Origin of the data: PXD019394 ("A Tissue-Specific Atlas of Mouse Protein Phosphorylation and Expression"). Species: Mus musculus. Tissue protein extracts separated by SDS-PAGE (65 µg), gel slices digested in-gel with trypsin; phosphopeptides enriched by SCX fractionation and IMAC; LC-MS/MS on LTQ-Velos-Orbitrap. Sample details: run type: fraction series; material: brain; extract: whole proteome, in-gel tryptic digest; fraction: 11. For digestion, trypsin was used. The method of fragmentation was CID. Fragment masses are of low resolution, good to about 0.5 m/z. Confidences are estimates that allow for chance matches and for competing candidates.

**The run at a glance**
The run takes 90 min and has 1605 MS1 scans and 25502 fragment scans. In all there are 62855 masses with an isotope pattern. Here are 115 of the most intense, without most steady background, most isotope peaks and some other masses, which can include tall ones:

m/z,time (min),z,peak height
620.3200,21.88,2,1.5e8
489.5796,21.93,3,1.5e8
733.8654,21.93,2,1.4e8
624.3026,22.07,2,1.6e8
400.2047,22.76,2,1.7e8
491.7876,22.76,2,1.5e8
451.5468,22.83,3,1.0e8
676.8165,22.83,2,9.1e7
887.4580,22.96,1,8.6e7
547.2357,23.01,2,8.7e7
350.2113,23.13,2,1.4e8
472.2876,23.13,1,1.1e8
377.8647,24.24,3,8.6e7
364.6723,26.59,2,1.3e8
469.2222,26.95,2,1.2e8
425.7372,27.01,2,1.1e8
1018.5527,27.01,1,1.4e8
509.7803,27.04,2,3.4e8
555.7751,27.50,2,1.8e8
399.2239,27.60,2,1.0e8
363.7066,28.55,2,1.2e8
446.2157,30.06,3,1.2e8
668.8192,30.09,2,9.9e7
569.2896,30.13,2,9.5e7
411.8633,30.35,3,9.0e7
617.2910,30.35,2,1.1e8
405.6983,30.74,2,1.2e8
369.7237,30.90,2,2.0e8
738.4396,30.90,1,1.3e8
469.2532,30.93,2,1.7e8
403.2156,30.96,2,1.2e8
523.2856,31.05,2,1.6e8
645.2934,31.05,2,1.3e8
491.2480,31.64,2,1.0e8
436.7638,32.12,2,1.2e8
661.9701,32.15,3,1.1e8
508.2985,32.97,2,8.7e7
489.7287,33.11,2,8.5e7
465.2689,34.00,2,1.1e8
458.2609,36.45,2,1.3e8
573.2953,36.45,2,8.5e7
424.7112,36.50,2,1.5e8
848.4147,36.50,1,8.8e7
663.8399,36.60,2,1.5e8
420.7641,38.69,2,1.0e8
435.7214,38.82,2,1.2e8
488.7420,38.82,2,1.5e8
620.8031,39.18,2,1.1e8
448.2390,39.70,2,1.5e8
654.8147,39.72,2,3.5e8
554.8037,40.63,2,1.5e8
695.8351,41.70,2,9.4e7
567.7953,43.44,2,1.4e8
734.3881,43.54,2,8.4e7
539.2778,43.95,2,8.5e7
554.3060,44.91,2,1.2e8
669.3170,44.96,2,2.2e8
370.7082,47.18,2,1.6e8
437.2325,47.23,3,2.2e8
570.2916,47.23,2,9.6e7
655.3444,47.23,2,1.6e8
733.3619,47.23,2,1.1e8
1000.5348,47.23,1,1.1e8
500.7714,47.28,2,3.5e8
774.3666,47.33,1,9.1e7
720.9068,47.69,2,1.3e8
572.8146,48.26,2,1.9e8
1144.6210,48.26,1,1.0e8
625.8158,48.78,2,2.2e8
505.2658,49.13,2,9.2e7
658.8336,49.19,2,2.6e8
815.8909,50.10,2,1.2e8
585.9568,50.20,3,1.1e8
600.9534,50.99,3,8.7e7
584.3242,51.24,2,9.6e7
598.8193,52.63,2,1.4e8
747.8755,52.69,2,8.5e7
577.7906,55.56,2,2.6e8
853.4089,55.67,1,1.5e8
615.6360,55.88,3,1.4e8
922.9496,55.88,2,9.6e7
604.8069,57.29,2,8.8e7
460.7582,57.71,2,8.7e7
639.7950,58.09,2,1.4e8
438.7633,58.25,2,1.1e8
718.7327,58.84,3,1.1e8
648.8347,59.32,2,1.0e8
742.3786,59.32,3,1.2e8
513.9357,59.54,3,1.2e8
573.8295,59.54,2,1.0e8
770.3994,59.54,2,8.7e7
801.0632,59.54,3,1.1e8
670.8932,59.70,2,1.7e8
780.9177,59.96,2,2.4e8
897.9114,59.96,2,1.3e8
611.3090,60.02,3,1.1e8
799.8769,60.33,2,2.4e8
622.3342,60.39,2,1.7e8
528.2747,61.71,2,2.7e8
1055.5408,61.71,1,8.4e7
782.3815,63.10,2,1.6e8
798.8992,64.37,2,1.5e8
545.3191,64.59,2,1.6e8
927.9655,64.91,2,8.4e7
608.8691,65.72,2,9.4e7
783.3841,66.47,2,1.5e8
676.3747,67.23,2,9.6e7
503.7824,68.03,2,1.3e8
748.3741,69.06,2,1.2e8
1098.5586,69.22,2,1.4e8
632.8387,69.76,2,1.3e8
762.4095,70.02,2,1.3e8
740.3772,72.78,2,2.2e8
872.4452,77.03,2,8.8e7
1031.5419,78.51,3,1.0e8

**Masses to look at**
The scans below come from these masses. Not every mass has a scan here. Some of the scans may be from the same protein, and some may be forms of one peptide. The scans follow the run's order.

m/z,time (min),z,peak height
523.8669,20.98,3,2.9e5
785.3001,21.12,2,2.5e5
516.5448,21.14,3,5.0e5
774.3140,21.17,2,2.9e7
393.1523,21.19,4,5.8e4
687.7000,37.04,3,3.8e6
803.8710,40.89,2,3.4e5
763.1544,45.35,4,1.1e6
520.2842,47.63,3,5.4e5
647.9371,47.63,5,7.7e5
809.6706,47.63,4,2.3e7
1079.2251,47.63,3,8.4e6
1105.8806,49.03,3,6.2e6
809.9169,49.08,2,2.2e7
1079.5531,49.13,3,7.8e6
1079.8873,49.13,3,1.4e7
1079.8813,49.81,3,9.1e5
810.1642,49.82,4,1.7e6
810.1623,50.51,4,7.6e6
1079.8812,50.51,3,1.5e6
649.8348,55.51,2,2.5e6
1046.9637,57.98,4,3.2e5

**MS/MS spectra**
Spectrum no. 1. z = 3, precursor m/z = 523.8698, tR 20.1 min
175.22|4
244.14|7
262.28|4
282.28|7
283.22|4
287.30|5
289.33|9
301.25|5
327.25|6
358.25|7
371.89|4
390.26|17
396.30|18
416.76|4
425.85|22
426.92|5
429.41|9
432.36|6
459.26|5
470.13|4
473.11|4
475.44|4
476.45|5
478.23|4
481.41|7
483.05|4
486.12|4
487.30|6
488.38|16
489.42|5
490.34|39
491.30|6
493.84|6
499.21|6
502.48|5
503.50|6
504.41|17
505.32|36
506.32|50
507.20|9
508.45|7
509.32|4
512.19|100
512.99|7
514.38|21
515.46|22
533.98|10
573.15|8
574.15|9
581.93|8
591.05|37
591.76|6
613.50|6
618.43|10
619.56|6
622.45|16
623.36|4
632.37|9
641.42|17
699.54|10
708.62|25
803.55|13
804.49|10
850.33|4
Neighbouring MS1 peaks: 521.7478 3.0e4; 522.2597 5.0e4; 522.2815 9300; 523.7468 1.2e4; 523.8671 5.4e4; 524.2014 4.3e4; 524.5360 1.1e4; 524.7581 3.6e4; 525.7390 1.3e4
Peak annotations:
490.34 → b10++
591.05 → b12++
708.62 → y14++
425.85 → b9++
641.42 → b13++
504.41 → y5
390.26 → y4
622.45 → y12++
533.98 → b11++
699.54 → y14-H2O++
289.33 → y3
632.37 → b13-H2O++
327.25 → b4
493.84 → y9++
175.22 → y1
850.33 → b9
ID: GPGDGAEEDESNTGGR plus a sodium ion in place of a proton (+21.982 Da), site not determined
Confidence: good
From: Cell cycle exit and neuronal differentiation protein 1 (Cend1, Q9JKC6)

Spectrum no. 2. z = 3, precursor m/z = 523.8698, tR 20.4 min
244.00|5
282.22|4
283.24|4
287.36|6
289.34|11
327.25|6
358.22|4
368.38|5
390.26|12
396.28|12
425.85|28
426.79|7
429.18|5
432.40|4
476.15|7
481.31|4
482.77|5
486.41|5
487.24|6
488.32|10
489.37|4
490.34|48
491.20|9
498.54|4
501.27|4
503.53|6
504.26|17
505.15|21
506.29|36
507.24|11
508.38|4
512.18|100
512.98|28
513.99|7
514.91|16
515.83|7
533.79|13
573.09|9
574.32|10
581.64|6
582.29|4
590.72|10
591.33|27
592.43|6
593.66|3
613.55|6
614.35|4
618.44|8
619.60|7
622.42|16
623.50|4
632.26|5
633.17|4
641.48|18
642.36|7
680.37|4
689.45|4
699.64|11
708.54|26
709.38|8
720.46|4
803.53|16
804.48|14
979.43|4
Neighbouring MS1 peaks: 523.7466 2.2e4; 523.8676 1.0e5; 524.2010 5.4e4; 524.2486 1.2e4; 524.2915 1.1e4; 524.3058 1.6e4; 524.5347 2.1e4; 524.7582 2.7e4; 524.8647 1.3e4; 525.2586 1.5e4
Same precursor as scan 1 and at about the same time. A modification may sit on another residue here, which would move the fragments between the two sites. Recurring here: scan 1's b11++, b12++, b13++, y3, y4, y5, y12++ and y14++.
Peak annotations:
490.34 → b10++
425.85 → b9++
591.33 → y6
708.54 → y14++
641.48 → b13++
504.26 → y5
622.42 → y12++
533.79 → b11++
390.26 → y4
289.34 → y3
574.32 → y6-NH3
590.72 → b12++
327.25 → b4
487.24 → y5-NH3
592.43 → y6 isotope
482.77 → y9++
979.43 → b10
720.46 → y7
ID: GPGDGAEEDESNTGGR plus a sodium ion in place of a proton (+21.982 Da), site not determined
Confidence: good
From: Cell cycle exit and neuronal differentiation protein 1 (Cend1, Q9JKC6)

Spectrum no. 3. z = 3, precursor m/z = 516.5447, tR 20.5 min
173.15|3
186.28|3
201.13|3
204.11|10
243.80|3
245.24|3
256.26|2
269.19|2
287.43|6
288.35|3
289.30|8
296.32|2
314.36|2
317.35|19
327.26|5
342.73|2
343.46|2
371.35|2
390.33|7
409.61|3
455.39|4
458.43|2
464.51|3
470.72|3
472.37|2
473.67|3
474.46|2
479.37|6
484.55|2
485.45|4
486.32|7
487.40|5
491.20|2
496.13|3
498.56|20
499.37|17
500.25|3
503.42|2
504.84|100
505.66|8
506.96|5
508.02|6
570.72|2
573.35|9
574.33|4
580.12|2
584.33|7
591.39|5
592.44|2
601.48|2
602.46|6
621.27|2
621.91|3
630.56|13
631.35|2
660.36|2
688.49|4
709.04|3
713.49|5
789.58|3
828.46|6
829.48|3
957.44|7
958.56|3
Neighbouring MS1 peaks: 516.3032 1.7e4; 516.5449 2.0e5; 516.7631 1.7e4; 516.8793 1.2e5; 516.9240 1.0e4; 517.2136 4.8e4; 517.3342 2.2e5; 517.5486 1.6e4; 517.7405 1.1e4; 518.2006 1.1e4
Relative to scan 1, this peptide measures about 21.98 Da lighter. The peaks in common include scan 1's b4, y3 and y4. Moved by the same mass, divided by the ion's charge: scan 1's b9 to 828.46, b13++ to 630.56.
Peak annotations:
630.56 → b13++
573.35 → y6-H2O
289.30 → y3
486.32 → y5-H2O
957.44 → b10
390.33 → y4
584.33 → b7
828.46 → b9
713.49 → b8
591.39 → y6
327.26 → b4
455.39 → b6
958.56 → b10 isotope
829.48 → b9 isotope
592.44 → y6 isotope
ID: GPGDGAEEDESNTGGR
Confidence: firm
From: Cell cycle exit and neuronal differentiation protein 1 (Cend1, Q9JKC6)

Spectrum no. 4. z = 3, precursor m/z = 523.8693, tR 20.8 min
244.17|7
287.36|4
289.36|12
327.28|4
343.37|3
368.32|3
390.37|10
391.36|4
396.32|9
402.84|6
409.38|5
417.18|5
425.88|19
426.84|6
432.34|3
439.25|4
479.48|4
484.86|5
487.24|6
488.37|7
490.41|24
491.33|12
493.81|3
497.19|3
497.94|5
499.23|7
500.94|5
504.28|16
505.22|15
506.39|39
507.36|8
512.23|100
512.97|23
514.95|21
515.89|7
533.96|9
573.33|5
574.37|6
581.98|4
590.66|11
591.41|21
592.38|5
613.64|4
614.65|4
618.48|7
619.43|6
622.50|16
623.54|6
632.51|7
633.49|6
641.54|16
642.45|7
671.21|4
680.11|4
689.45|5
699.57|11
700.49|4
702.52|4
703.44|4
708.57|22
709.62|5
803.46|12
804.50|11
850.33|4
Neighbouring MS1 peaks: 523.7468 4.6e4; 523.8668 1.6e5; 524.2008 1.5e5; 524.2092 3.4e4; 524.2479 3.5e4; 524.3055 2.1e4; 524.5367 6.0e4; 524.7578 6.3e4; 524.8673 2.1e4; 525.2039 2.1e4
Same precursor as scan 1. The peaks in common include scan 1's b12++, b13++, y3, y4, y5, y9++, y12++ and y14++.
Peak annotations:
490.41 → b10++
708.57 → y14++
591.41 → y6
425.88 → b9++
504.28 → y5
641.54 → b13++
622.50 → y12++
289.36 → y3
699.57 → y14-H2O++
590.66 → b12++
390.37 → y4
533.96 → b11++
592.38 → y6 isotope
850.33 → b9
327.28 → b4
493.81 → y9++
ID: GPGDGAEEDESNTGGR with a sodium ion in place of a proton (+21.982 Da); the site is not settled
Confidence: good
From: Cell cycle exit and neuronal differentiation protein 1 (Cend1, Q9JKC6)

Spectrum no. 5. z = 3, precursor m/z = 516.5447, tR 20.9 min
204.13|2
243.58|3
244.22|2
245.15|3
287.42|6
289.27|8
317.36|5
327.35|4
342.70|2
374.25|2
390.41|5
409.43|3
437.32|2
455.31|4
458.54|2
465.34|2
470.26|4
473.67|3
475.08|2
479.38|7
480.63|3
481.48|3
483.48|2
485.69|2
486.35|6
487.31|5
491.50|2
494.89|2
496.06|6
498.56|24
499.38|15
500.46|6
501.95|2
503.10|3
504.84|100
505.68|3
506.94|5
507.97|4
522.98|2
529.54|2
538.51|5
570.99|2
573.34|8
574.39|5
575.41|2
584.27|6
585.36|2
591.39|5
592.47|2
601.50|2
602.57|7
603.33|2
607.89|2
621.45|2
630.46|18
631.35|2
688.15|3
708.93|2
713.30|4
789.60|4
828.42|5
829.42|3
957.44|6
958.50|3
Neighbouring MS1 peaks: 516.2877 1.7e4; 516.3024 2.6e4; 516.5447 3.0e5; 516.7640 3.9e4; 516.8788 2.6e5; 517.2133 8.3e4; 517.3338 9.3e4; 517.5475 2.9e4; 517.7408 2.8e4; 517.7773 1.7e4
The same precursor as scan 3 and at about the same time. Recurring here: scan 3's b7, b8, b9, b10, b13++, y3, y4 and y6.
Peak annotations:
630.46 → b13++
573.34 → y6-H2O
289.27 → y3
479.38 → b10++
957.44 → b10
584.27 → b7
486.35 → y5-H2O
591.39 → y6
828.42 → b9
390.41 → y4
455.31 → b6
713.30 → b8
327.35 → b4
829.42 → b9 isotope
958.50 → b10 isotope
592.47 → y6 isotope
585.36 → b7 isotope
ID: GPGDGAEEDESNTGGR
Confidence: firm
From: Cell cycle exit and neuronal differentiation protein 1 (Cend1, Q9JKC6)

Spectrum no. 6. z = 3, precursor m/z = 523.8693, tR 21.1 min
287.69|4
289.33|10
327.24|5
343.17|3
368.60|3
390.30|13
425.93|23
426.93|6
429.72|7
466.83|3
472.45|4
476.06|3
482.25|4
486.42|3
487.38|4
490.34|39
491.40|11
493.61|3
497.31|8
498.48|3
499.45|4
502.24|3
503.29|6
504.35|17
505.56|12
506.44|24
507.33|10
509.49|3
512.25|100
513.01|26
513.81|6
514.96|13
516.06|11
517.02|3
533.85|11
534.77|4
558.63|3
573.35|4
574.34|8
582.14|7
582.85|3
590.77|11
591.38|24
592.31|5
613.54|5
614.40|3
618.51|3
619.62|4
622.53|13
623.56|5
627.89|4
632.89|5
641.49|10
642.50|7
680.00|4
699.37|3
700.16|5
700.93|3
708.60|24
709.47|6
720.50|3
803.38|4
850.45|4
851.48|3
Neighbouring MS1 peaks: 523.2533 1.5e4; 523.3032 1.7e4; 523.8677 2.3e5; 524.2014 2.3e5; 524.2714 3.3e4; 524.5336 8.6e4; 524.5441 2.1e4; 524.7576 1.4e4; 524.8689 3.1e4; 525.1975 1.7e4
Same precursor as scan 4 and at about the same time. A modification may sit on another residue here, which would move the fragments between the two sites. Recurring here: that scan's b12++, b13++, y3, y4, y5, y6, y12++ and y14++.
Peak annotations:
490.34 → b10++
591.38 → y6
708.60 → y14++
425.93 → b9++
504.35 → y5
622.53 → y12++
390.30 → y4
590.77 → b12++
533.85 → b11++
289.33 → y3
641.49 → b13++
327.24 → b4
592.31 → y6 isotope
850.45 → b9
720.50 → y7
ID: GPGDGAEEDESNTGGR plus a sodium ion in place of a proton (+21.982 Da), site not determined
Confidence: good
From: Cell cycle exit and neuronal differentiation protein 1 (Cend1, Q9JKC6)

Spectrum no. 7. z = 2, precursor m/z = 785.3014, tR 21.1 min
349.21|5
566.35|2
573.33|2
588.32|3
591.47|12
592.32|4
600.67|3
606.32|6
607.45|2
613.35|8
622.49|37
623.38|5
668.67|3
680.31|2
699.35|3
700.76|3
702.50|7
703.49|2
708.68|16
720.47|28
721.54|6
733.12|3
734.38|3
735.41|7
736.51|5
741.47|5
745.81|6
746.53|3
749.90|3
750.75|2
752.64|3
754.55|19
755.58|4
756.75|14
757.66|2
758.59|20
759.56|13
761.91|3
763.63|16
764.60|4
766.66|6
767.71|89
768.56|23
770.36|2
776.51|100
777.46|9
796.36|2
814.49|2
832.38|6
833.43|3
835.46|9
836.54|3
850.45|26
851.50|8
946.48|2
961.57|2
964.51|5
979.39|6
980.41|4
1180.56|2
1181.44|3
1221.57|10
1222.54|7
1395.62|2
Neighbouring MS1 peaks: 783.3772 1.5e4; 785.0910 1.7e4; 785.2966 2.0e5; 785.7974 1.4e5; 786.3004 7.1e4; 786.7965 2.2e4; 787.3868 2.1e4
Same neutral mass as scan 2, at another charge. A modification may sit on another residue here, which would move the fragments between the two sites. Recurring here: scan 2's b10, y6, y7 and y14++.
Peak annotations:
776.51 → p-H2O++
720.47 → y7
850.45 → b9
708.68 → y14++
756.75 → y15++
591.47 → y6
1221.57 → y12
835.46 → y8
851.50 → b9 isotope
1222.54 → y12 isotope
702.50 → y7-H2O
735.41 → b8
832.38 → b9-H2O
979.39 → b10
721.54 → y7 isotope
606.32 → b7
349.21 → b4
964.51 → y9
592.32 → y6 isotope
980.41 → b10 isotope
836.54 → y8 isotope
588.32 → b7-H2O
833.43 → b9-H2O isotope
607.45 → b7 isotope
1395.62 → b15
946.48 → y9-H2O
1180.56 → b12
ID: GPGDGAEEDESNTGGR + a sodium ion in place of a proton (+21.982 Da) (site open)
Confidence: good
From: Cell cycle exit and neuronal differentiation protein 1 (Cend1, Q9JKC6)

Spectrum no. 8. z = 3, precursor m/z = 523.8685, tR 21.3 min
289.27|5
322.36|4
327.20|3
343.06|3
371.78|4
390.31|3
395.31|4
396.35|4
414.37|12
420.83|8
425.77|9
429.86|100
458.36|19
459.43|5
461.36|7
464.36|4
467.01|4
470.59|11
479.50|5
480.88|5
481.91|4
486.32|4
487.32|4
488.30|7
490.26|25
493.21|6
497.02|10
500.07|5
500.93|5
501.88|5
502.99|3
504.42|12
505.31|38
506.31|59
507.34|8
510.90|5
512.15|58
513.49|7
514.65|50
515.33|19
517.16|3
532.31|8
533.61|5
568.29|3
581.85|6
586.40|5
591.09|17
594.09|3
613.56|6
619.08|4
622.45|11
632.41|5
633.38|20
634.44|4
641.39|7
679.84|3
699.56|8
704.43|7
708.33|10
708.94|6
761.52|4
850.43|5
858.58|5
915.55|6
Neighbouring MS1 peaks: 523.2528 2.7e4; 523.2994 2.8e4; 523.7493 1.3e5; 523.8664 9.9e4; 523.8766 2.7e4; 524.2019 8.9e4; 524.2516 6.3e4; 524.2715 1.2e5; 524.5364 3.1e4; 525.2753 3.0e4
Peak annotations:
490.26 → b10++
591.09 → y6 or b12++
504.42 → y5
622.45 → y12++
708.33 → y14++
289.27 → y3
679.84 → y13++
390.31 → y4
327.20 → b4
ID: GPGDGAEEDESNTGGR with a sodium ion in place of a proton (+21.982 Da) (unlocalised)
Confidence: tentative
From: Cell cycle exit and neuronal differentiation protein 1 (Cend1, Q9JKC6), if the peptide is right

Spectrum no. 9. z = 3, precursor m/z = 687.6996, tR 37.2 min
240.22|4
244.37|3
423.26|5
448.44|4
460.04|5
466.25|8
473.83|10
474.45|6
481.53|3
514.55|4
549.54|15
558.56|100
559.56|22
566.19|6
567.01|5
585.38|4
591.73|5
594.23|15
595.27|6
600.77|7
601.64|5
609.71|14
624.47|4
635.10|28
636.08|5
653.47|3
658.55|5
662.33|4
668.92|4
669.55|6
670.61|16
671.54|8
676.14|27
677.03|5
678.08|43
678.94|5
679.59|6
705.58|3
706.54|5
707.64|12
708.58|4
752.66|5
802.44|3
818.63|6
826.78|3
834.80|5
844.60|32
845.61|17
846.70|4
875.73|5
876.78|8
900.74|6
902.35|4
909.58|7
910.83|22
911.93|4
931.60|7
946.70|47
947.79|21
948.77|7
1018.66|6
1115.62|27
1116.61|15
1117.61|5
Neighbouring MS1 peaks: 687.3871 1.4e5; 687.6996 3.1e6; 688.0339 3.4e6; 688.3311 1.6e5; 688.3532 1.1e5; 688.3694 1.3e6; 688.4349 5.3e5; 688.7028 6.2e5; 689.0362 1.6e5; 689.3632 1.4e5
Peak annotations:
558.56 → y11++
946.70 → b10
678.08 → y14++
844.60 → y8
1115.62 → y11
910.83 → y19++
947.79 → b10 isotope
845.61 → y8 isotope
549.54 → y11-H2O++
594.23 → y12++
1116.61 → y11 isotope
609.71 → b13++
707.64 → b7
473.83 → b10++
909.58 → b19++
931.60 → y9
1018.66 → y10
679.59 → a7
875.73 → b9
708.58 → b7 isotope
244.37 → y2
ID: LKPAPTVPAAPSSPDATSEPK
Confidence: firm
From: Cell cycle exit and neuronal differentiation protein 1 (Cend1, Q9JKC6)

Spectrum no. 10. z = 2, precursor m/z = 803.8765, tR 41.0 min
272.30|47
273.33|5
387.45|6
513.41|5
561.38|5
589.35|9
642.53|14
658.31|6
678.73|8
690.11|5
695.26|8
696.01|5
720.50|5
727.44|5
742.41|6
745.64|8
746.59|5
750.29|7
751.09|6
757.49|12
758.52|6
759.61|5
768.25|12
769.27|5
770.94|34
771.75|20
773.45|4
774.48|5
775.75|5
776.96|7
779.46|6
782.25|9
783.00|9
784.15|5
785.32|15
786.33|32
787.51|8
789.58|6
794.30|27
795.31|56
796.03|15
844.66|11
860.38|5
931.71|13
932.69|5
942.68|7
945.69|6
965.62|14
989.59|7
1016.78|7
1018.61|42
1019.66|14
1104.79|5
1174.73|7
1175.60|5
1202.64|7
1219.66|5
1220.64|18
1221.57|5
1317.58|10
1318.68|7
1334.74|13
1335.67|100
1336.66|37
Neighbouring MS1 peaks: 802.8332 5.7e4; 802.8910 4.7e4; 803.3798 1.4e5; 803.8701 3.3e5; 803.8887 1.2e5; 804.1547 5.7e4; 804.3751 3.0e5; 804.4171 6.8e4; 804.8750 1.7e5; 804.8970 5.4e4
Peak annotations:
1335.67 → b14
795.31 → p-H2O++
272.30 → y2
1018.61 → y10
1336.66 → b14 isotope
1220.64 → b13
642.53 → y6
1019.66 → y10 isotope
965.62 → b10
931.71 → y9
757.49 → y7
844.66 → y8
1317.58 → b14-H2O
589.35 → b6
745.64 → y15-H2O++
1174.73 → y12
1202.64 → b13-H2O
758.52 → y7 isotope
658.31 → b7-H2O
387.45 → y3
1221.57 → b13 isotope
932.69 → y9 isotope
1175.60 → y12 isotope
561.38 → a6
ID: VN[Deamidated]MSGVSSSN[Deamidated]GVVDPR
Confidence: good
From: Ubiquitin-conjugating enzyme E2 variant 1 (Ube2v1, Q9CZY3)

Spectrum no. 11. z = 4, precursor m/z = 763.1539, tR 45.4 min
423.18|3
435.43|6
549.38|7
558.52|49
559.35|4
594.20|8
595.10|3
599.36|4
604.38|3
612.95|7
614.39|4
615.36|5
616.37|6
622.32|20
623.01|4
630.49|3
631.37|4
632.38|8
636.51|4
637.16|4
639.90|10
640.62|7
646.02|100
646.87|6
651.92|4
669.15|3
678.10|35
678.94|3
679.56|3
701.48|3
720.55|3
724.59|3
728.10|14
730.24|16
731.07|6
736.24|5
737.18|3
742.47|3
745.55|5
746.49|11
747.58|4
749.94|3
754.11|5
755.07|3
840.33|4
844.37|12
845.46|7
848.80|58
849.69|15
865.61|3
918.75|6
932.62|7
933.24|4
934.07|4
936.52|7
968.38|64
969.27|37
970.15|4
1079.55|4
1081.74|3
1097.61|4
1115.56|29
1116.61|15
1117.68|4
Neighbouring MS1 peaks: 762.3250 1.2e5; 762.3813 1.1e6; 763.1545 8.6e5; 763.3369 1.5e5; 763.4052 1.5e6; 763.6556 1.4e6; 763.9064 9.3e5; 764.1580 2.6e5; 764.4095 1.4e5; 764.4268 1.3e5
Against scan 9, this peptide measures about 988.51 Da heavier. The peaks in common include that scan's y8, y11 and y11++. Moved by the same mass, divided by the ion's charge: that scan's b10++ to 968.38 (b19++ here).
Peak annotations:
646.02 → b19+++
968.38 → b19++
848.80 → b16++
558.52 → y11++
678.10 → y14++ or b20+++
1115.56 → y11
622.32 → b18+++
730.24 → y7-NH3 or b22-H2O+++
1116.61 → y11 isotope
844.37 → y8
632.38 → y6
845.46 → y8 isotope
ID: PVLLNNHSNLKPAPTVPAAPSSPDATSEPK
Confidence: good
From: Cell cycle exit and neuronal differentiation protein 1 (Cend1, Q9JKC6)

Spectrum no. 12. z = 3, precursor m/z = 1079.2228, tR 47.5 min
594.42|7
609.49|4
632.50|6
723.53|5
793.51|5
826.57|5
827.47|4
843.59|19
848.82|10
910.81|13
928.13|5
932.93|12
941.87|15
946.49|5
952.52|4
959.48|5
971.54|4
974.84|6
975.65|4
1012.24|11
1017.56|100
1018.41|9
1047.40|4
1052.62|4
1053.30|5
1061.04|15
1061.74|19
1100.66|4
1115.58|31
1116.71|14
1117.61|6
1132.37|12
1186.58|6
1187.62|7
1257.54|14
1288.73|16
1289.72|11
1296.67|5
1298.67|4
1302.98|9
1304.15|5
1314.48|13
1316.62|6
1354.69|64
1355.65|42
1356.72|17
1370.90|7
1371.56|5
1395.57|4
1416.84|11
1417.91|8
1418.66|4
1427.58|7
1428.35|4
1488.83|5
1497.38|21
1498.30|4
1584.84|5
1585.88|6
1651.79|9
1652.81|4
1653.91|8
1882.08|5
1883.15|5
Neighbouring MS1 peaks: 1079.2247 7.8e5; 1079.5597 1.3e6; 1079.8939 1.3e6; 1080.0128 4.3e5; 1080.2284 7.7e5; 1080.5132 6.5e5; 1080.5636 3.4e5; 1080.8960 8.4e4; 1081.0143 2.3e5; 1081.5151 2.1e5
Against scan 11, the neutral mass is about 186.06 Da heavier. The peaks in common include scan 11's y6 and y11. Moved by the same mass, divided by the ion's charge: scan 11's b16++ to 941.87 (b18++ here), b19++ to 1061.04 (b21++ here).
Peak annotations:
1017.56 → y30+++
1354.69 → y14
1355.65 → y14 isotope
1115.58 → y11
1288.73 → b12
1061.04 → b21++
941.87 → b18++
1257.54 → y13 or y25++
1116.71 → y11 isotope
1314.48 → y26++
910.81 → y19++
932.93 → b18-H2O++ or b18-NH3++
1289.72 → b12 isotope
1416.84 → b13
1651.79 → y17
1302.98 → b26++
1417.91 → b13 isotope
1370.90 → y27++
1427.58 → y28++
1186.58 → y12
632.50 → y6
1585.88 → b15 isotope
1584.84 → b15
1883.15 → b18 isotope
1882.08 → b18
723.53 → b7
1652.81 → y17 isotope
1100.66 → b22-H2O++
609.49 → b6
ID: ADPVLLNNHSNLKPAPTVPAAPSSPDATSEPK
Confidence: good
From: Cell cycle exit and neuronal differentiation protein 1 (Cend1, Q9JKC6)

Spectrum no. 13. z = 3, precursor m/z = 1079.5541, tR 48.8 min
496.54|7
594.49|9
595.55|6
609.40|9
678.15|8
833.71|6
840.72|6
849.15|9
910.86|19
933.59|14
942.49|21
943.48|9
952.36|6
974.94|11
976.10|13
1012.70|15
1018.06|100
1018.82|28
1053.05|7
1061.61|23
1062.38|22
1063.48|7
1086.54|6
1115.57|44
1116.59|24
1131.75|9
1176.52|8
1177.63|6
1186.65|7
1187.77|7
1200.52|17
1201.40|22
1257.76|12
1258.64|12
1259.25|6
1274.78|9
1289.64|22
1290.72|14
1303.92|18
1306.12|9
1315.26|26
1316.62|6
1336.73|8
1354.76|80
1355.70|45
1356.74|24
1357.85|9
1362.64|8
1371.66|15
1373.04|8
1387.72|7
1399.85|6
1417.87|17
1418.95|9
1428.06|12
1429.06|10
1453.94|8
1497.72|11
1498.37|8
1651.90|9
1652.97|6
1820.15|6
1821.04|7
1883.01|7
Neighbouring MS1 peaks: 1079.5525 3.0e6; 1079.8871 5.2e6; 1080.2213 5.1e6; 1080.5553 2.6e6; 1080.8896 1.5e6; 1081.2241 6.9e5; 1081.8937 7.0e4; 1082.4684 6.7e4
Peak annotations:
1354.76 → y14
1355.70 → y14 isotope
1115.57 → y11
1116.59 → y11 isotope
1061.61 → b21++
1289.64 → b12
942.49 → b18++
910.86 → y19++
1417.87 → b13
1200.52 → y24++
1371.66 → y27++
1290.72 → b12 isotope
1428.06 → y28++
1257.76 → y13 or y25++
1497.72 → b30++ or b14-NH3
974.94 → y20++
1131.75 → y23++
1651.90 → y17
1418.95 → b13 isotope
609.40 → b6
1336.73 → y14-H2O
1453.94 → y15
678.15 → y14++
1176.52 → b11
1883.01 → b18
1821.04 → y19 isotope
496.54 → b5
1186.65 → y12
952.36 → y28+++
1820.15 → y19
1399.85 → b13-H2O
1177.63 → b11 isotope
1652.97 → y17 isotope
ID: ADPVLLNN[Deamidated]HSNLKPAPTVPAAPSSPDATSEPK
Confidence: tentative
Close rivals: ADPVLLN[Deamidated]NHSNLKPAPTVPAAPSSPDATSEPK - tentative; ADPVLLNNHSN[Deamidated]LKPAPTVPAAPSSPDATSEPK - speculative
Positional isomers that this scan does not fully resolve.
From: Cell cycle exit and neuronal differentiation protein 1 (Cend1, Q9JKC6)

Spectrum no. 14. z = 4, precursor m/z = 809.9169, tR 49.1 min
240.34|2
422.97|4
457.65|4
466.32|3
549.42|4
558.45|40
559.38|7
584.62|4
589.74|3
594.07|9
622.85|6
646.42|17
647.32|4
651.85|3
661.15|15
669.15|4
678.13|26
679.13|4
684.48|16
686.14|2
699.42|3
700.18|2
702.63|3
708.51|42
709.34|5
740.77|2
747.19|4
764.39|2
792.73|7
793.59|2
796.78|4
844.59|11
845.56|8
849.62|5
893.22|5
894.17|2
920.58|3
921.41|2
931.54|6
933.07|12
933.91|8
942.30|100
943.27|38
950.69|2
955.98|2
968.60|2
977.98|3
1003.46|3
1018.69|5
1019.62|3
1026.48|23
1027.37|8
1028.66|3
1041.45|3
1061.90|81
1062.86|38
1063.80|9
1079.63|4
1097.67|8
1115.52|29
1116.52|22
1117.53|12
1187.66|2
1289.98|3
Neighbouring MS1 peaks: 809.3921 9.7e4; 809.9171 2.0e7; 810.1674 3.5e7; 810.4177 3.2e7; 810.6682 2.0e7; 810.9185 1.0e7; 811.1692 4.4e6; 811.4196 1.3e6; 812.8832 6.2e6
Peak annotations:
942.30 → b18++
1061.90 → b21++
708.51 → b21+++
558.45 → y11++
1115.52 → y11
678.13 → y14++
1026.48 → b20++
1116.52 → y11 isotope
684.48 → b20+++
661.15 → b19+++
933.07 → b18-H2O++
844.59 → y8
594.07 → y12++
1097.67 → y11-H2O
931.54 → y9
1018.69 → y10
422.97 → y8++
1019.62 → y10 isotope
ID: ADPVLLNN[Deamidated]HSNLKPAPTVPAAPSSPDATSEPK
Confidence: tentative
Close rivals: ADPVLLN[Deamidated]NHSNLKPAPTVPAAPSSPDATSEPK - speculative; ADPVLLNNHSN[Deamidated]LKPAPTVPAAPSSPDATSEPK - speculative
Positional isomers that this scan does not fully resolve.
From: Cell cycle exit and neuronal differentiation protein 1 (Cend1, Q9JKC6), if the peptide is right

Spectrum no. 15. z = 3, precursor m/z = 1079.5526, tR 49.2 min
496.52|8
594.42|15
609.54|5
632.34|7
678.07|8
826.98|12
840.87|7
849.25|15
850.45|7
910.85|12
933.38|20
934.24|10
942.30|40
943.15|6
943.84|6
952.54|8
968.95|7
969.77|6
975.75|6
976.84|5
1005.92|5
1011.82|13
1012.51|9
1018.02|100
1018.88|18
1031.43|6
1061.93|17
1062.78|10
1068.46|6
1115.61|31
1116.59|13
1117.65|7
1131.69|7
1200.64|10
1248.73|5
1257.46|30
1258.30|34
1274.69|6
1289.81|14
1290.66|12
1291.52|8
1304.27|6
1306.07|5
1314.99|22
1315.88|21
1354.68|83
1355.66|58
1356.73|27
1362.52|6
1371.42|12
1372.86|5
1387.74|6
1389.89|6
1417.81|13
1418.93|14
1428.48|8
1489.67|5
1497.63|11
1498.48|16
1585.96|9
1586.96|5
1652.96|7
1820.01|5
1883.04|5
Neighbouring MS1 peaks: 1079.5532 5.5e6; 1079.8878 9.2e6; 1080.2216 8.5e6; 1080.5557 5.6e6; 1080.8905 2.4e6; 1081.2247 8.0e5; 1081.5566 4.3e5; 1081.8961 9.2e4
Peak annotations:
1018.02 → y30+++
1354.68 → y14
1355.66 → y14 isotope
942.30 → b18++
1115.61 → y11
1257.46 → y13 or y25++
1314.99 → y26++
1061.93 → b21++
1289.81 → b12
1418.93 → y28-H2O++
1116.59 → y11 isotope
1417.81 → b13
910.85 → y19++
1371.42 → y27++
1290.66 → b12 isotope
1497.63 → b30++
1585.96 → b15
678.07 → y14++
952.54 → y28+++
496.52 → b5
1131.69 → y23++
632.34 → y6
1031.43 → y21++
975.75 → b9
609.54 → b6
1248.73 → y25-H2O++
1883.04 → b18
1586.96 → b15 isotope
1820.01 → y19
ID: ADPVLLNN[Deamidated]HSNLKPAPTVPAAPSSPDATSEPK
Confidence: tentative
Close rivals: ADPVLLN[Deamidated]NHSNLKPAPTVPAAPSSPDATSEPK - tentative; ADPVLLNNHSN[Deamidated]LKPAPTVPAAPSSPDATSEPK - speculative
Positional isomers that this scan does not fully resolve.
From: Cell cycle exit and neuronal differentiation protein 1 (Cend1, Q9JKC6)

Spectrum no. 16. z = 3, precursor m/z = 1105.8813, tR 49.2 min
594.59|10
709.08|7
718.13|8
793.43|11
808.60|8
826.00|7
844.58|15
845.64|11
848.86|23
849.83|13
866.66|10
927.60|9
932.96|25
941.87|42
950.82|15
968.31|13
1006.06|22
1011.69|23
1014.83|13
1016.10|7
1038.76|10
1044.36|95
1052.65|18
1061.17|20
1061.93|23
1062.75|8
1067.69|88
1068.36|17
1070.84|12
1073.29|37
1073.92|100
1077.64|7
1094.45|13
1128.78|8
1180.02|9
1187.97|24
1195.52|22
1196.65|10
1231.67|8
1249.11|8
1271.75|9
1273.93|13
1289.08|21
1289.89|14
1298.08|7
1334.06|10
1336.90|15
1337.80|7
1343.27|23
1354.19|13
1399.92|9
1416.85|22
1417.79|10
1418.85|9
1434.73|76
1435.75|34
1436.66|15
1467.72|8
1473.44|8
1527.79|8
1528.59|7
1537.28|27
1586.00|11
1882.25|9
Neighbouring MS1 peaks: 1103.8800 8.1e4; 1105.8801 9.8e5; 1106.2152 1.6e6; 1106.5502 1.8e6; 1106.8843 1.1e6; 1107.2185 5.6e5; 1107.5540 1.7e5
Compared with scan 12, the neutral mass is about 79.98 Da heavier. The peaks in common include scan 12's b13, b18, b18++ and b21++. Moved by the same mass, divided by the ion's charge: scan 12's y11 to 1195.52, y14 to 1434.73, y19++ to 950.82, y26++ to 1354.19.
Peak annotations:
1434.73 → y14
941.87 → b18++
1073.29 → p-H3PO4+++
1435.75 → y14 isotope
1187.97 → b24-H3PO4++
1011.69 → y9 or y29+++
1195.52 → y11
1416.85 → b13
1061.17 → b21++
844.58 → y8
950.82 → y19++
1336.90 → y14-H3PO4
1014.83 → y20++
1354.19 → y26++
866.66 → y17++
1334.06 → b26-H2O++
1417.79 → b13 isotope
1196.65 → y11 isotope
1399.92 → b13-NH3
1271.75 → b12-NH3
1882.25 → b18
718.13 → y14++
1467.72 → y28++ or y29-H3PO4++
ID: ADPVLLNNHSNLKPAPTVPAAPSS[Phospho]PDATSEPK
Confidence: tentative
Close rivals: ADPVLLNNHSNLKPAPTVPAAPS[Phospho]SPDATSEPK - speculative; ADPVLLNNHSNLKPAPTVPAAPSSPDATS[Phospho]EPK - speculative
Positional isomers that this scan does not fully resolve.
From: Cell cycle exit and neuronal differentiation protein 1 (Cend1, Q9JKC6), if the peptide is right

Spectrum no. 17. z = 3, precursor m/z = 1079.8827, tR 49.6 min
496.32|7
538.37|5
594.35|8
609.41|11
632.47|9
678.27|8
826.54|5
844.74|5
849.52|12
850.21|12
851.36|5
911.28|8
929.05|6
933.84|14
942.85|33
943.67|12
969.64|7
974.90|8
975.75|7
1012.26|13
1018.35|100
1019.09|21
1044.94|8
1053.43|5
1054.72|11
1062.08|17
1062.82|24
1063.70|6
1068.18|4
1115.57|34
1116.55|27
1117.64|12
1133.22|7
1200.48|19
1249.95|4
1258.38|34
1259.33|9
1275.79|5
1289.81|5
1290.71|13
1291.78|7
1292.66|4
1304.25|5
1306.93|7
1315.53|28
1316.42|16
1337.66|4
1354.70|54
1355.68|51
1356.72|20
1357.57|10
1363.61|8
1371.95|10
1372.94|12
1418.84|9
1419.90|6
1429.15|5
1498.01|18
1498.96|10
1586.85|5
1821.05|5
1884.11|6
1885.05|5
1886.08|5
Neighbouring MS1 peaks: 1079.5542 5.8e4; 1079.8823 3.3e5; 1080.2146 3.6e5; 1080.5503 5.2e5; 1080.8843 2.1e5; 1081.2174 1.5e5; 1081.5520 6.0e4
Against scan 12, this peptide measures about 1.98 Da heavier. Recurring here: scan 12's b6, y6, y11 and y14.
Peak annotations:
1018.35 → y10 or y30+++
1354.70 → y14
1355.68 → y14 isotope
1115.57 → y11
1258.38 → y25++
942.85 → b18++
1315.53 → y26++
1116.55 → y11 isotope
1200.48 → y24++
1498.01 → b30++
1062.08 → b21++
1290.71 → b12
609.41 → b6
1371.95 → y27++
632.47 → y6
1418.84 → b13
974.90 → y20++
1291.78 → b12 isotope
496.32 → b5
1419.90 → b13 isotope
1884.11 → b18
1885.05 → b18 isotope
1586.85 → b15
1337.66 → y14-NH3
ID: ADPVLLNN[Deamidated]HSN[Deamidated]LKPAPTVPAAPSSPDATSEPK
Confidence: tentative
Close rivals: ADPVLLN[Deamidated]NHSN[Deamidated]LKPAPTVPAAPSSPDATSEPK - speculative; ADPVLLN[Deamidated]N[Deamidated]HSNLKPAPTVPAAPSSPDATSEPK - speculative
Positional isomers that this scan does not fully resolve.
From: Cell cycle exit and neuronal differentiation protein 1 (Cend1, Q9JKC6)

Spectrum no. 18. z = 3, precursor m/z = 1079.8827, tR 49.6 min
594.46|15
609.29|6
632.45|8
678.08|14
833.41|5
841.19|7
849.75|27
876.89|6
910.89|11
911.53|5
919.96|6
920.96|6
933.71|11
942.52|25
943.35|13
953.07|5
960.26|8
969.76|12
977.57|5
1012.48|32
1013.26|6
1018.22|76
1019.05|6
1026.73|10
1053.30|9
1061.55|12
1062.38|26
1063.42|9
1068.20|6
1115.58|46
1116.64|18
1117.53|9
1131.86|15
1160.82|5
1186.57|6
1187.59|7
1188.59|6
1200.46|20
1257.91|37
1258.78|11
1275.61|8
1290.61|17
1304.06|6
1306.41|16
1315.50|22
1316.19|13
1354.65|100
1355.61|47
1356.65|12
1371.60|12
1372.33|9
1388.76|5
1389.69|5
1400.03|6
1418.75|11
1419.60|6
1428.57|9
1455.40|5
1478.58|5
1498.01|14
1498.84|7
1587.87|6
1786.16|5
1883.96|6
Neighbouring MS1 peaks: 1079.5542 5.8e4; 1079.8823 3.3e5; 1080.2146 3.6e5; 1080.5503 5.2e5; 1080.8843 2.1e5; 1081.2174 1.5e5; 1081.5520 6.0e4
Against scan 12, the neutral mass is about 1.98 Da heavier. Shared peaks include scan 12's b6, y6, y11, y12, y14 and y19++.
Peak annotations:
1354.65 → y14
1355.61 → y14 isotope
1115.58 → y11
1257.91 → y25++
1062.38 → b21++
942.52 → b18++
1315.50 → y26++
1200.46 → y24++
1116.64 → y11 isotope
1290.61 → b12
1306.41 → y26-H2O++
1131.86 → y23++
678.08 → y14++
1498.01 → b30++
1371.60 → y27++
910.89 → y19++
933.71 → b18-H2O++
1418.75 → b13
1026.73 → b20++
1428.57 → y28++
1053.30 → b21-H2O++
632.45 → y6
609.29 → b6
1883.96 → b18
1186.57 → y12
1419.60 → b13 isotope
ID: ADPVLLN[Deamidated]N[Deamidated]HSNLKPAPTVPAAPSSPDATSEPK
Confidence: fair
Close rivals: ADPVLLNN[Deamidated]HSN[Deamidated]LKPAPTVPAAPSSPDATSEPK - speculative; ADPVLLN[Deamidated]NHSN[Deamidated]LKPAPTVPAAPSSPDATSEPK - speculative
Positional isomers that this scan does not fully resolve.
From: Cell cycle exit and neuronal differentiation protein 1 (Cend1, Q9JKC6)

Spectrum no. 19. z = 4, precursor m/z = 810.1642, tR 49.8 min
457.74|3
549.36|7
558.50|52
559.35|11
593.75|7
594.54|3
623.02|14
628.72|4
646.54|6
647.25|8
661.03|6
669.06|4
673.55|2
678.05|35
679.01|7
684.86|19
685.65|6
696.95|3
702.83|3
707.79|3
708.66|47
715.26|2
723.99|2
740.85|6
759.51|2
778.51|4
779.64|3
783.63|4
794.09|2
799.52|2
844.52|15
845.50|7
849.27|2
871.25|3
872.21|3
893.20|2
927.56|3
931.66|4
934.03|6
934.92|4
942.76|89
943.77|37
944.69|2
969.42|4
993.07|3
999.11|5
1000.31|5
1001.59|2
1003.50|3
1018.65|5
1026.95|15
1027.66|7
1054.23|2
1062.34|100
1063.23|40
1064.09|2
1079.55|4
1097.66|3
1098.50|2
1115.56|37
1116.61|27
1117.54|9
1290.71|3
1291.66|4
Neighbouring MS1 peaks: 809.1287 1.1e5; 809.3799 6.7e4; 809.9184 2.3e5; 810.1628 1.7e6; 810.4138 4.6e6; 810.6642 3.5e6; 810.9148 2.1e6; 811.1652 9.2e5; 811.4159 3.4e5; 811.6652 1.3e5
Against scan 11, the neutral mass is about 188.04 Da heavier. Recurring here: that scan's y8, y11 and y11++. Moved by the same mass, divided by the ion's charge: scan 11's b16++ to 942.76 (b18++ here), b18+++ to 684.86 (b20+++ here), b19++ to 1062.34 (b21++ here), b19+++ to 708.66 (b21+++ here).
Peak annotations:
1062.34 → b21++
942.76 → b18++
558.50 → y11++
708.66 → b21+++
1115.56 → y11
678.05 → y14++
1116.61 → y11 isotope
684.86 → b20+++
1026.95 → b20++
844.52 → y8
623.02 → b18-H2O+++ or b18-NH3+++
845.50 → y8 isotope
1018.65 → y10
1290.71 → b12
ID: ADPVLLN[Deamidated]N[Deamidated]HSNLKPAPTVPAAPSSPDATSEPK
Confidence: tentative
Close rivals: ADPVLLN[Deamidated]NHSN[Deamidated]LKPAPTVPAAPSSPDATSEPK - speculative; ADPVLLNN[Deamidated]HSN[Deamidated]LKPAPTVPAAPSSPDATSEPK - speculative
Positional isomers that this scan does not fully resolve.
From: Cell cycle exit and neuronal differentiation protein 1 (Cend1, Q9JKC6)

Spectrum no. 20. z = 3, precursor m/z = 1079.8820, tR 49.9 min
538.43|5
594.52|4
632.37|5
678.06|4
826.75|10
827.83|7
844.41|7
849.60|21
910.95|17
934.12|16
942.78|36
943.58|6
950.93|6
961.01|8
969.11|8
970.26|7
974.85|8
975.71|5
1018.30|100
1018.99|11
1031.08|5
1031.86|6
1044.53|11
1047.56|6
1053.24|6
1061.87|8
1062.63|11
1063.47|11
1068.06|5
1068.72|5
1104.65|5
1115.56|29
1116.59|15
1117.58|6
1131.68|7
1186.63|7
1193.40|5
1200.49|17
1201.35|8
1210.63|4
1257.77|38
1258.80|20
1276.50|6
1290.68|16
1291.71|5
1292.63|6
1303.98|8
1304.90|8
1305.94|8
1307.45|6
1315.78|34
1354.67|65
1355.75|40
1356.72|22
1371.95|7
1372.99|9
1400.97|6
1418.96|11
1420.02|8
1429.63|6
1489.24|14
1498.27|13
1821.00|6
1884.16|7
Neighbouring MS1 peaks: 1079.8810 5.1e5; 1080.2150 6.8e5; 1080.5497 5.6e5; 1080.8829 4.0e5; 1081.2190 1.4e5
Peak annotations:
1018.30 → y10 or y30+++
1354.67 → y14
1355.75 → y14 isotope
1257.77 → y13
942.78 → b18++
1115.56 → y11
1258.80 → y13 isotope
910.95 → y19++
1200.49 → y24++
1290.68 → b12
1116.59 → y11 isotope
1062.63 → b10
1418.96 → b13
1044.53 → b10-H2O
826.75 → y17++
1061.87 → b21++
1303.98 → b26++
1420.02 → b13 isotope
974.85 → y20++
1371.95 → y27++
1884.16 → b18
844.41 → y8
1186.63 → y12
1053.24 → b21-H2O++
632.37 → y6
1031.08 → y21++
1291.71 → b12 isotope
678.06 → y14++
ID: ADPVLLNN[Deamidated]HSN[Deamidated]LKPAPTVPAAPSSPDATSEPK
Confidence: tentative
Close rivals: ADPVLLN[Deamidated]NHSN[Deamidated]LKPAPTVPAAPSSPDATSEPK - speculative; ADPVLLN[Deamidated]N[Deamidated]HSNLKPAPTVPAAPSSPDATSEPK - speculative
Positional isomers that this scan does not fully resolve.
From: Cell cycle exit and neuronal differentiation protein 1 (Cend1, Q9JKC6)

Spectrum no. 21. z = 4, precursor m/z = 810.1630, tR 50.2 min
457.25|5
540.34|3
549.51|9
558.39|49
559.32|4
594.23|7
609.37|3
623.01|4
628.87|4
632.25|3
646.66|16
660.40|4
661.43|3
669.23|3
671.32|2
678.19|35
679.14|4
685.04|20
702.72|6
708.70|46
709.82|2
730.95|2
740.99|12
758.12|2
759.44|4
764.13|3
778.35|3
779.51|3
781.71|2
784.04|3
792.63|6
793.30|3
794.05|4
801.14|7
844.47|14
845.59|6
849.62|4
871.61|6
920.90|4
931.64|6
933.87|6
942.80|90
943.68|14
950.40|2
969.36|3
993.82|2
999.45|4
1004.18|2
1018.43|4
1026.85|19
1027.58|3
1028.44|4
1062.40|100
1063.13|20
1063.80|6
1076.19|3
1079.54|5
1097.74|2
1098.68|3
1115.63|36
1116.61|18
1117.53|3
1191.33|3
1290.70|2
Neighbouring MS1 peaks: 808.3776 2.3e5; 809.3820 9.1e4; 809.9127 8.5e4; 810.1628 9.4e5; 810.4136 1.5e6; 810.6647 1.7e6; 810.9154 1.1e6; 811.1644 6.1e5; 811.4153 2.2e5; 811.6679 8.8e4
Relative to scan 11, the neutral mass is about 188.04 Da heavier. Recurring here: scan 11's y8, y11 and y11++. Shifted by that mass, divided by the ion's charge: that scan's b16++ to 942.80 (b18++ here), b18+++ to 685.04 (b20+++ here), b19++ to 1062.40 (b21++ here), b19+++ to 708.70 (b21+++ here).
Peak annotations:
1062.40 → b21++
942.80 → b18++
558.39 → y11++
708.70 → b21+++
1115.63 → y11
678.19 → y14++
685.04 → b20+++
1026.85 → b20++
1116.61 → y11 isotope
844.47 → y8
740.99 → b22+++
549.51 → y11-H2O++
931.64 → y9
845.59 → y8 isotope
609.37 → b6
1290.70 → b12
ID: ADPVLLN[Deamidated]N[Deamidated]HSNLKPAPTVPAAPSSPDATSEPK
Confidence: tentative
Close rivals: ADPVLLNN[Deamidated]HSN[Deamidated]LKPAPTVPAAPSSPDATSEPK - speculative; ADPVLLN[Deamidated]NHSN[Deamidated]LKPAPTVPAAPSSPDATSEPK - speculative
Positional isomers that this scan does not fully resolve.
From: Cell cycle exit and neuronal differentiation protein 1 (Cend1, Q9JKC6)

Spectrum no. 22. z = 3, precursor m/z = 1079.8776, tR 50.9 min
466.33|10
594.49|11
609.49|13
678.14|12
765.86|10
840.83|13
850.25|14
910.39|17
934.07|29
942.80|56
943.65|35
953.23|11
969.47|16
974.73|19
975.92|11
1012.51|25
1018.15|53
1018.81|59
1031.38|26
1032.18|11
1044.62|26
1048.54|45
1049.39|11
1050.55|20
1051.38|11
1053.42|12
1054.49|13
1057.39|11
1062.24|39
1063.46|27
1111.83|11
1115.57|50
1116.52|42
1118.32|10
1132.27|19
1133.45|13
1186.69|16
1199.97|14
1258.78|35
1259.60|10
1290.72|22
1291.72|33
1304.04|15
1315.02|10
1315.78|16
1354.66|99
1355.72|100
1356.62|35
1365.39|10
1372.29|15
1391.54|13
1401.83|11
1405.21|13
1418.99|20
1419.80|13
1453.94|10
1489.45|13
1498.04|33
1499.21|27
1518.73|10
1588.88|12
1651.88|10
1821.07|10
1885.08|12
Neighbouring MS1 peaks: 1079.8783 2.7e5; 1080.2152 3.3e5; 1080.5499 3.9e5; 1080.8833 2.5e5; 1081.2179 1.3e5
Relative to scan 12, this peptide measures about 1.96 Da heavier. The peaks in common include scan 12's b6, y11, y12, y14, y17 and y19++.
Peak annotations:
1355.72 → y14 isotope
1354.66 → y14
1018.81 → y10
942.80 → b18++
1115.57 → y11
1116.52 → y11 isotope
1062.24 → b21++
1498.04 → b30++
1031.38 → y21++ or b31+++
1290.72 → b12
974.73 → y20++
910.39 → y19++
1186.69 → y12
1304.04 → b26++
1199.97 → y24++
609.49 → b6
678.14 → y14++
1401.83 → b13-NH3
1315.02 → y26++
1453.94 → y15
466.33 → y9++
1651.88 → y17
ID: ADPVLLN[Deamidated]N[Deamidated]HSNLKPAPTVPAAPSSPDATSEPK
Confidence: fair
Close rivals: ADPVLLNN[Deamidated]HSN[Deamidated]LKPAPTVPAAPSSPDATSEPK - speculative; ADPVLLN[Deamidated]NHSN[Deamidated]LKPAPTVPAAPSSPDATSEPK - speculative
Positional isomers that this scan does not fully resolve.
From: Cell cycle exit and neuronal differentiation protein 1 (Cend1, Q9JKC6)

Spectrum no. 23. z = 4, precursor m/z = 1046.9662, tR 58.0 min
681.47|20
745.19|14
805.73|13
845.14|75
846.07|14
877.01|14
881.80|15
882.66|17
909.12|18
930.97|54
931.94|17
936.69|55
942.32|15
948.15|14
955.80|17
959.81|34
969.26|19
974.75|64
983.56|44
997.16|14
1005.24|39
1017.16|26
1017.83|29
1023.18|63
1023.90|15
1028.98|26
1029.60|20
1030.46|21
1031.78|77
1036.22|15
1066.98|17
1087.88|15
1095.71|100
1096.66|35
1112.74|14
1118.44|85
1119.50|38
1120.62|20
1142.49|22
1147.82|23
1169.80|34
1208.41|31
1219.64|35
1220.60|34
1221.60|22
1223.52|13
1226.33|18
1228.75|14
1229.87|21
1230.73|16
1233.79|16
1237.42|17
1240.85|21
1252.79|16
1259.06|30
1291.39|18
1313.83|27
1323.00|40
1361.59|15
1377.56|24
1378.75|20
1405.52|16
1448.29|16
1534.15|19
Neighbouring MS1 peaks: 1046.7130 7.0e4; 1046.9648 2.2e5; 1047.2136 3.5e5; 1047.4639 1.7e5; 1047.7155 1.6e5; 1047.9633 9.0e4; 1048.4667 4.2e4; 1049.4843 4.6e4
Peak annotations:
1118.44 → y9
1031.78 → b21++
845.14 → b17++
974.75 → b20++
1023.18 → b21-H2O++
1323.00 → b26++
1119.50 → y9 isotope
1219.64 → y10
1208.41 → b24++
1259.06 → b25++
1377.56 → y12
1378.75 → y12 isotope
681.47 → b13++
1534.15 → b30++
909.12 → b19++
1448.29 → b28++
1361.59 → b13
ID: NPHVQQAAQNAAMGAAQGAMN[Deamidated]QPQTQYSATPNYTYSNEM
Confidence: speculative
Close rivals: NPHVQQAAQNAAMGAAQGAMNQPQTQYSATPNYTYSNEM picked at isotope +1 - speculative; NPHVQQAAQNAAMGAAQGAMNQ[Deamidated]PQTQYSATPNYTYSNEM - speculative; NPHVQQAAQNAAMGAAQGAMNQPQ[Deamidated]TQYSATPNYTYSNEM - speculative
From: Secretory carrier-associated membrane protein 5 (Scamp5, Q9JKD3), if the peptide is right

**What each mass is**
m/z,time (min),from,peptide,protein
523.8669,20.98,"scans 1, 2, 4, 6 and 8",GPGDGAEEDESNTGGR with a sodium ion in place of a proton (+21.982 Da); the site is not settled,Cend1
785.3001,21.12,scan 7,"GPGDGAEEDESNTGGR plus a sodium ion in place of a proton (+21.982 Da), site not determined",Cend1
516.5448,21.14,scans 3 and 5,GPGDGAEEDESNTGGR,Cend1
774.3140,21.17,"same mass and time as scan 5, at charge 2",GPGDGAEEDESNTGGR,Cend1
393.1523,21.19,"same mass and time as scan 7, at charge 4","GPGDGAEEDESNTGGR, carrying a sodium ion in place of a proton (+21.982 Da) at an undetermined site",Cend1
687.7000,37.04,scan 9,LKPAPTVPAAPSSPDATSEPK,Cend1
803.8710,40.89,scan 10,VN[Deamidated]MSGVSSSN[Deamidated]GVVDPR,Ube2v1
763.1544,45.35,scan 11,PVLLNNHSNLKPAPTVPAAPSSPDATSEPK,Cend1
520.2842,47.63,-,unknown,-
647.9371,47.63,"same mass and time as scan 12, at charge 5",ADPVLLNNHSNLKPAPTVPAAPSSPDATSEPK,Cend1
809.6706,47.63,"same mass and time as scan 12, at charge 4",ADPVLLNNHSNLKPAPTVPAAPSSPDATSEPK,Cend1
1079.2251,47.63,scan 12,ADPVLLNNHSNLKPAPTVPAAPSSPDATSEPK,Cend1
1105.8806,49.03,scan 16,ADPVLLNNHSNLKPAPTVPAAPSS[Phospho]PDATSEPK (uncertain),"Cend1, if the peptide is right"
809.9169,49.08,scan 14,ADPVLLNN[Deamidated]HSNLKPAPTVPAAPSSPDATSEPK (only a guess),"Cend1, if the peptide is right"
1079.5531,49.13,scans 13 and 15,ADPVLLNN[Deamidated]HSNLKPAPTVPAAPSSPDATSEPK (site uncertain),Cend1
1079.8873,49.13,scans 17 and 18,ADPVLLN[Deamidated]N[Deamidated]HSNLKPAPTVPAAPSSPDATSEPK (site uncertain),Cend1
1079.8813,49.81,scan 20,ADPVLLNN[Deamidated]HSN[Deamidated]LKPAPTVPAAPSSPDATSEPK (site uncertain),Cend1
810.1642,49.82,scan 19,ADPVLLN[Deamidated]N[Deamidated]HSNLKPAPTVPAAPSSPDATSEPK (site uncertain),Cend1
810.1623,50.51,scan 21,ADPVLLN[Deamidated]N[Deamidated]HSNLKPAPTVPAAPSSPDATSEPK (site uncertain),Cend1
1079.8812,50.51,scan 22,ADPVLLN[Deamidated]N[Deamidated]HSNLKPAPTVPAAPSSPDATSEPK (site uncertain),Cend1
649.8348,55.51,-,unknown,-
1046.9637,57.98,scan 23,NPHVQQAAQNAAMGAAQGAMN[Deamidated]QPQTQYSATPNYTYSNEM (only a guess),"Scamp5, if the peptide is right"

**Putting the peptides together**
- Scans 1, 2, 3, 4, 5, 6, 7, 9, 11, 12, 13, 15, 17, 18, 19, 20, 21 and 22: 4 peptides of Cell cycle exit and neuronal differentiation protein 1 (Cend1, Q9JKC6). These scans cover residues 67-114 of its 149 residues. Scans 8, 14 and 16 may belong here too.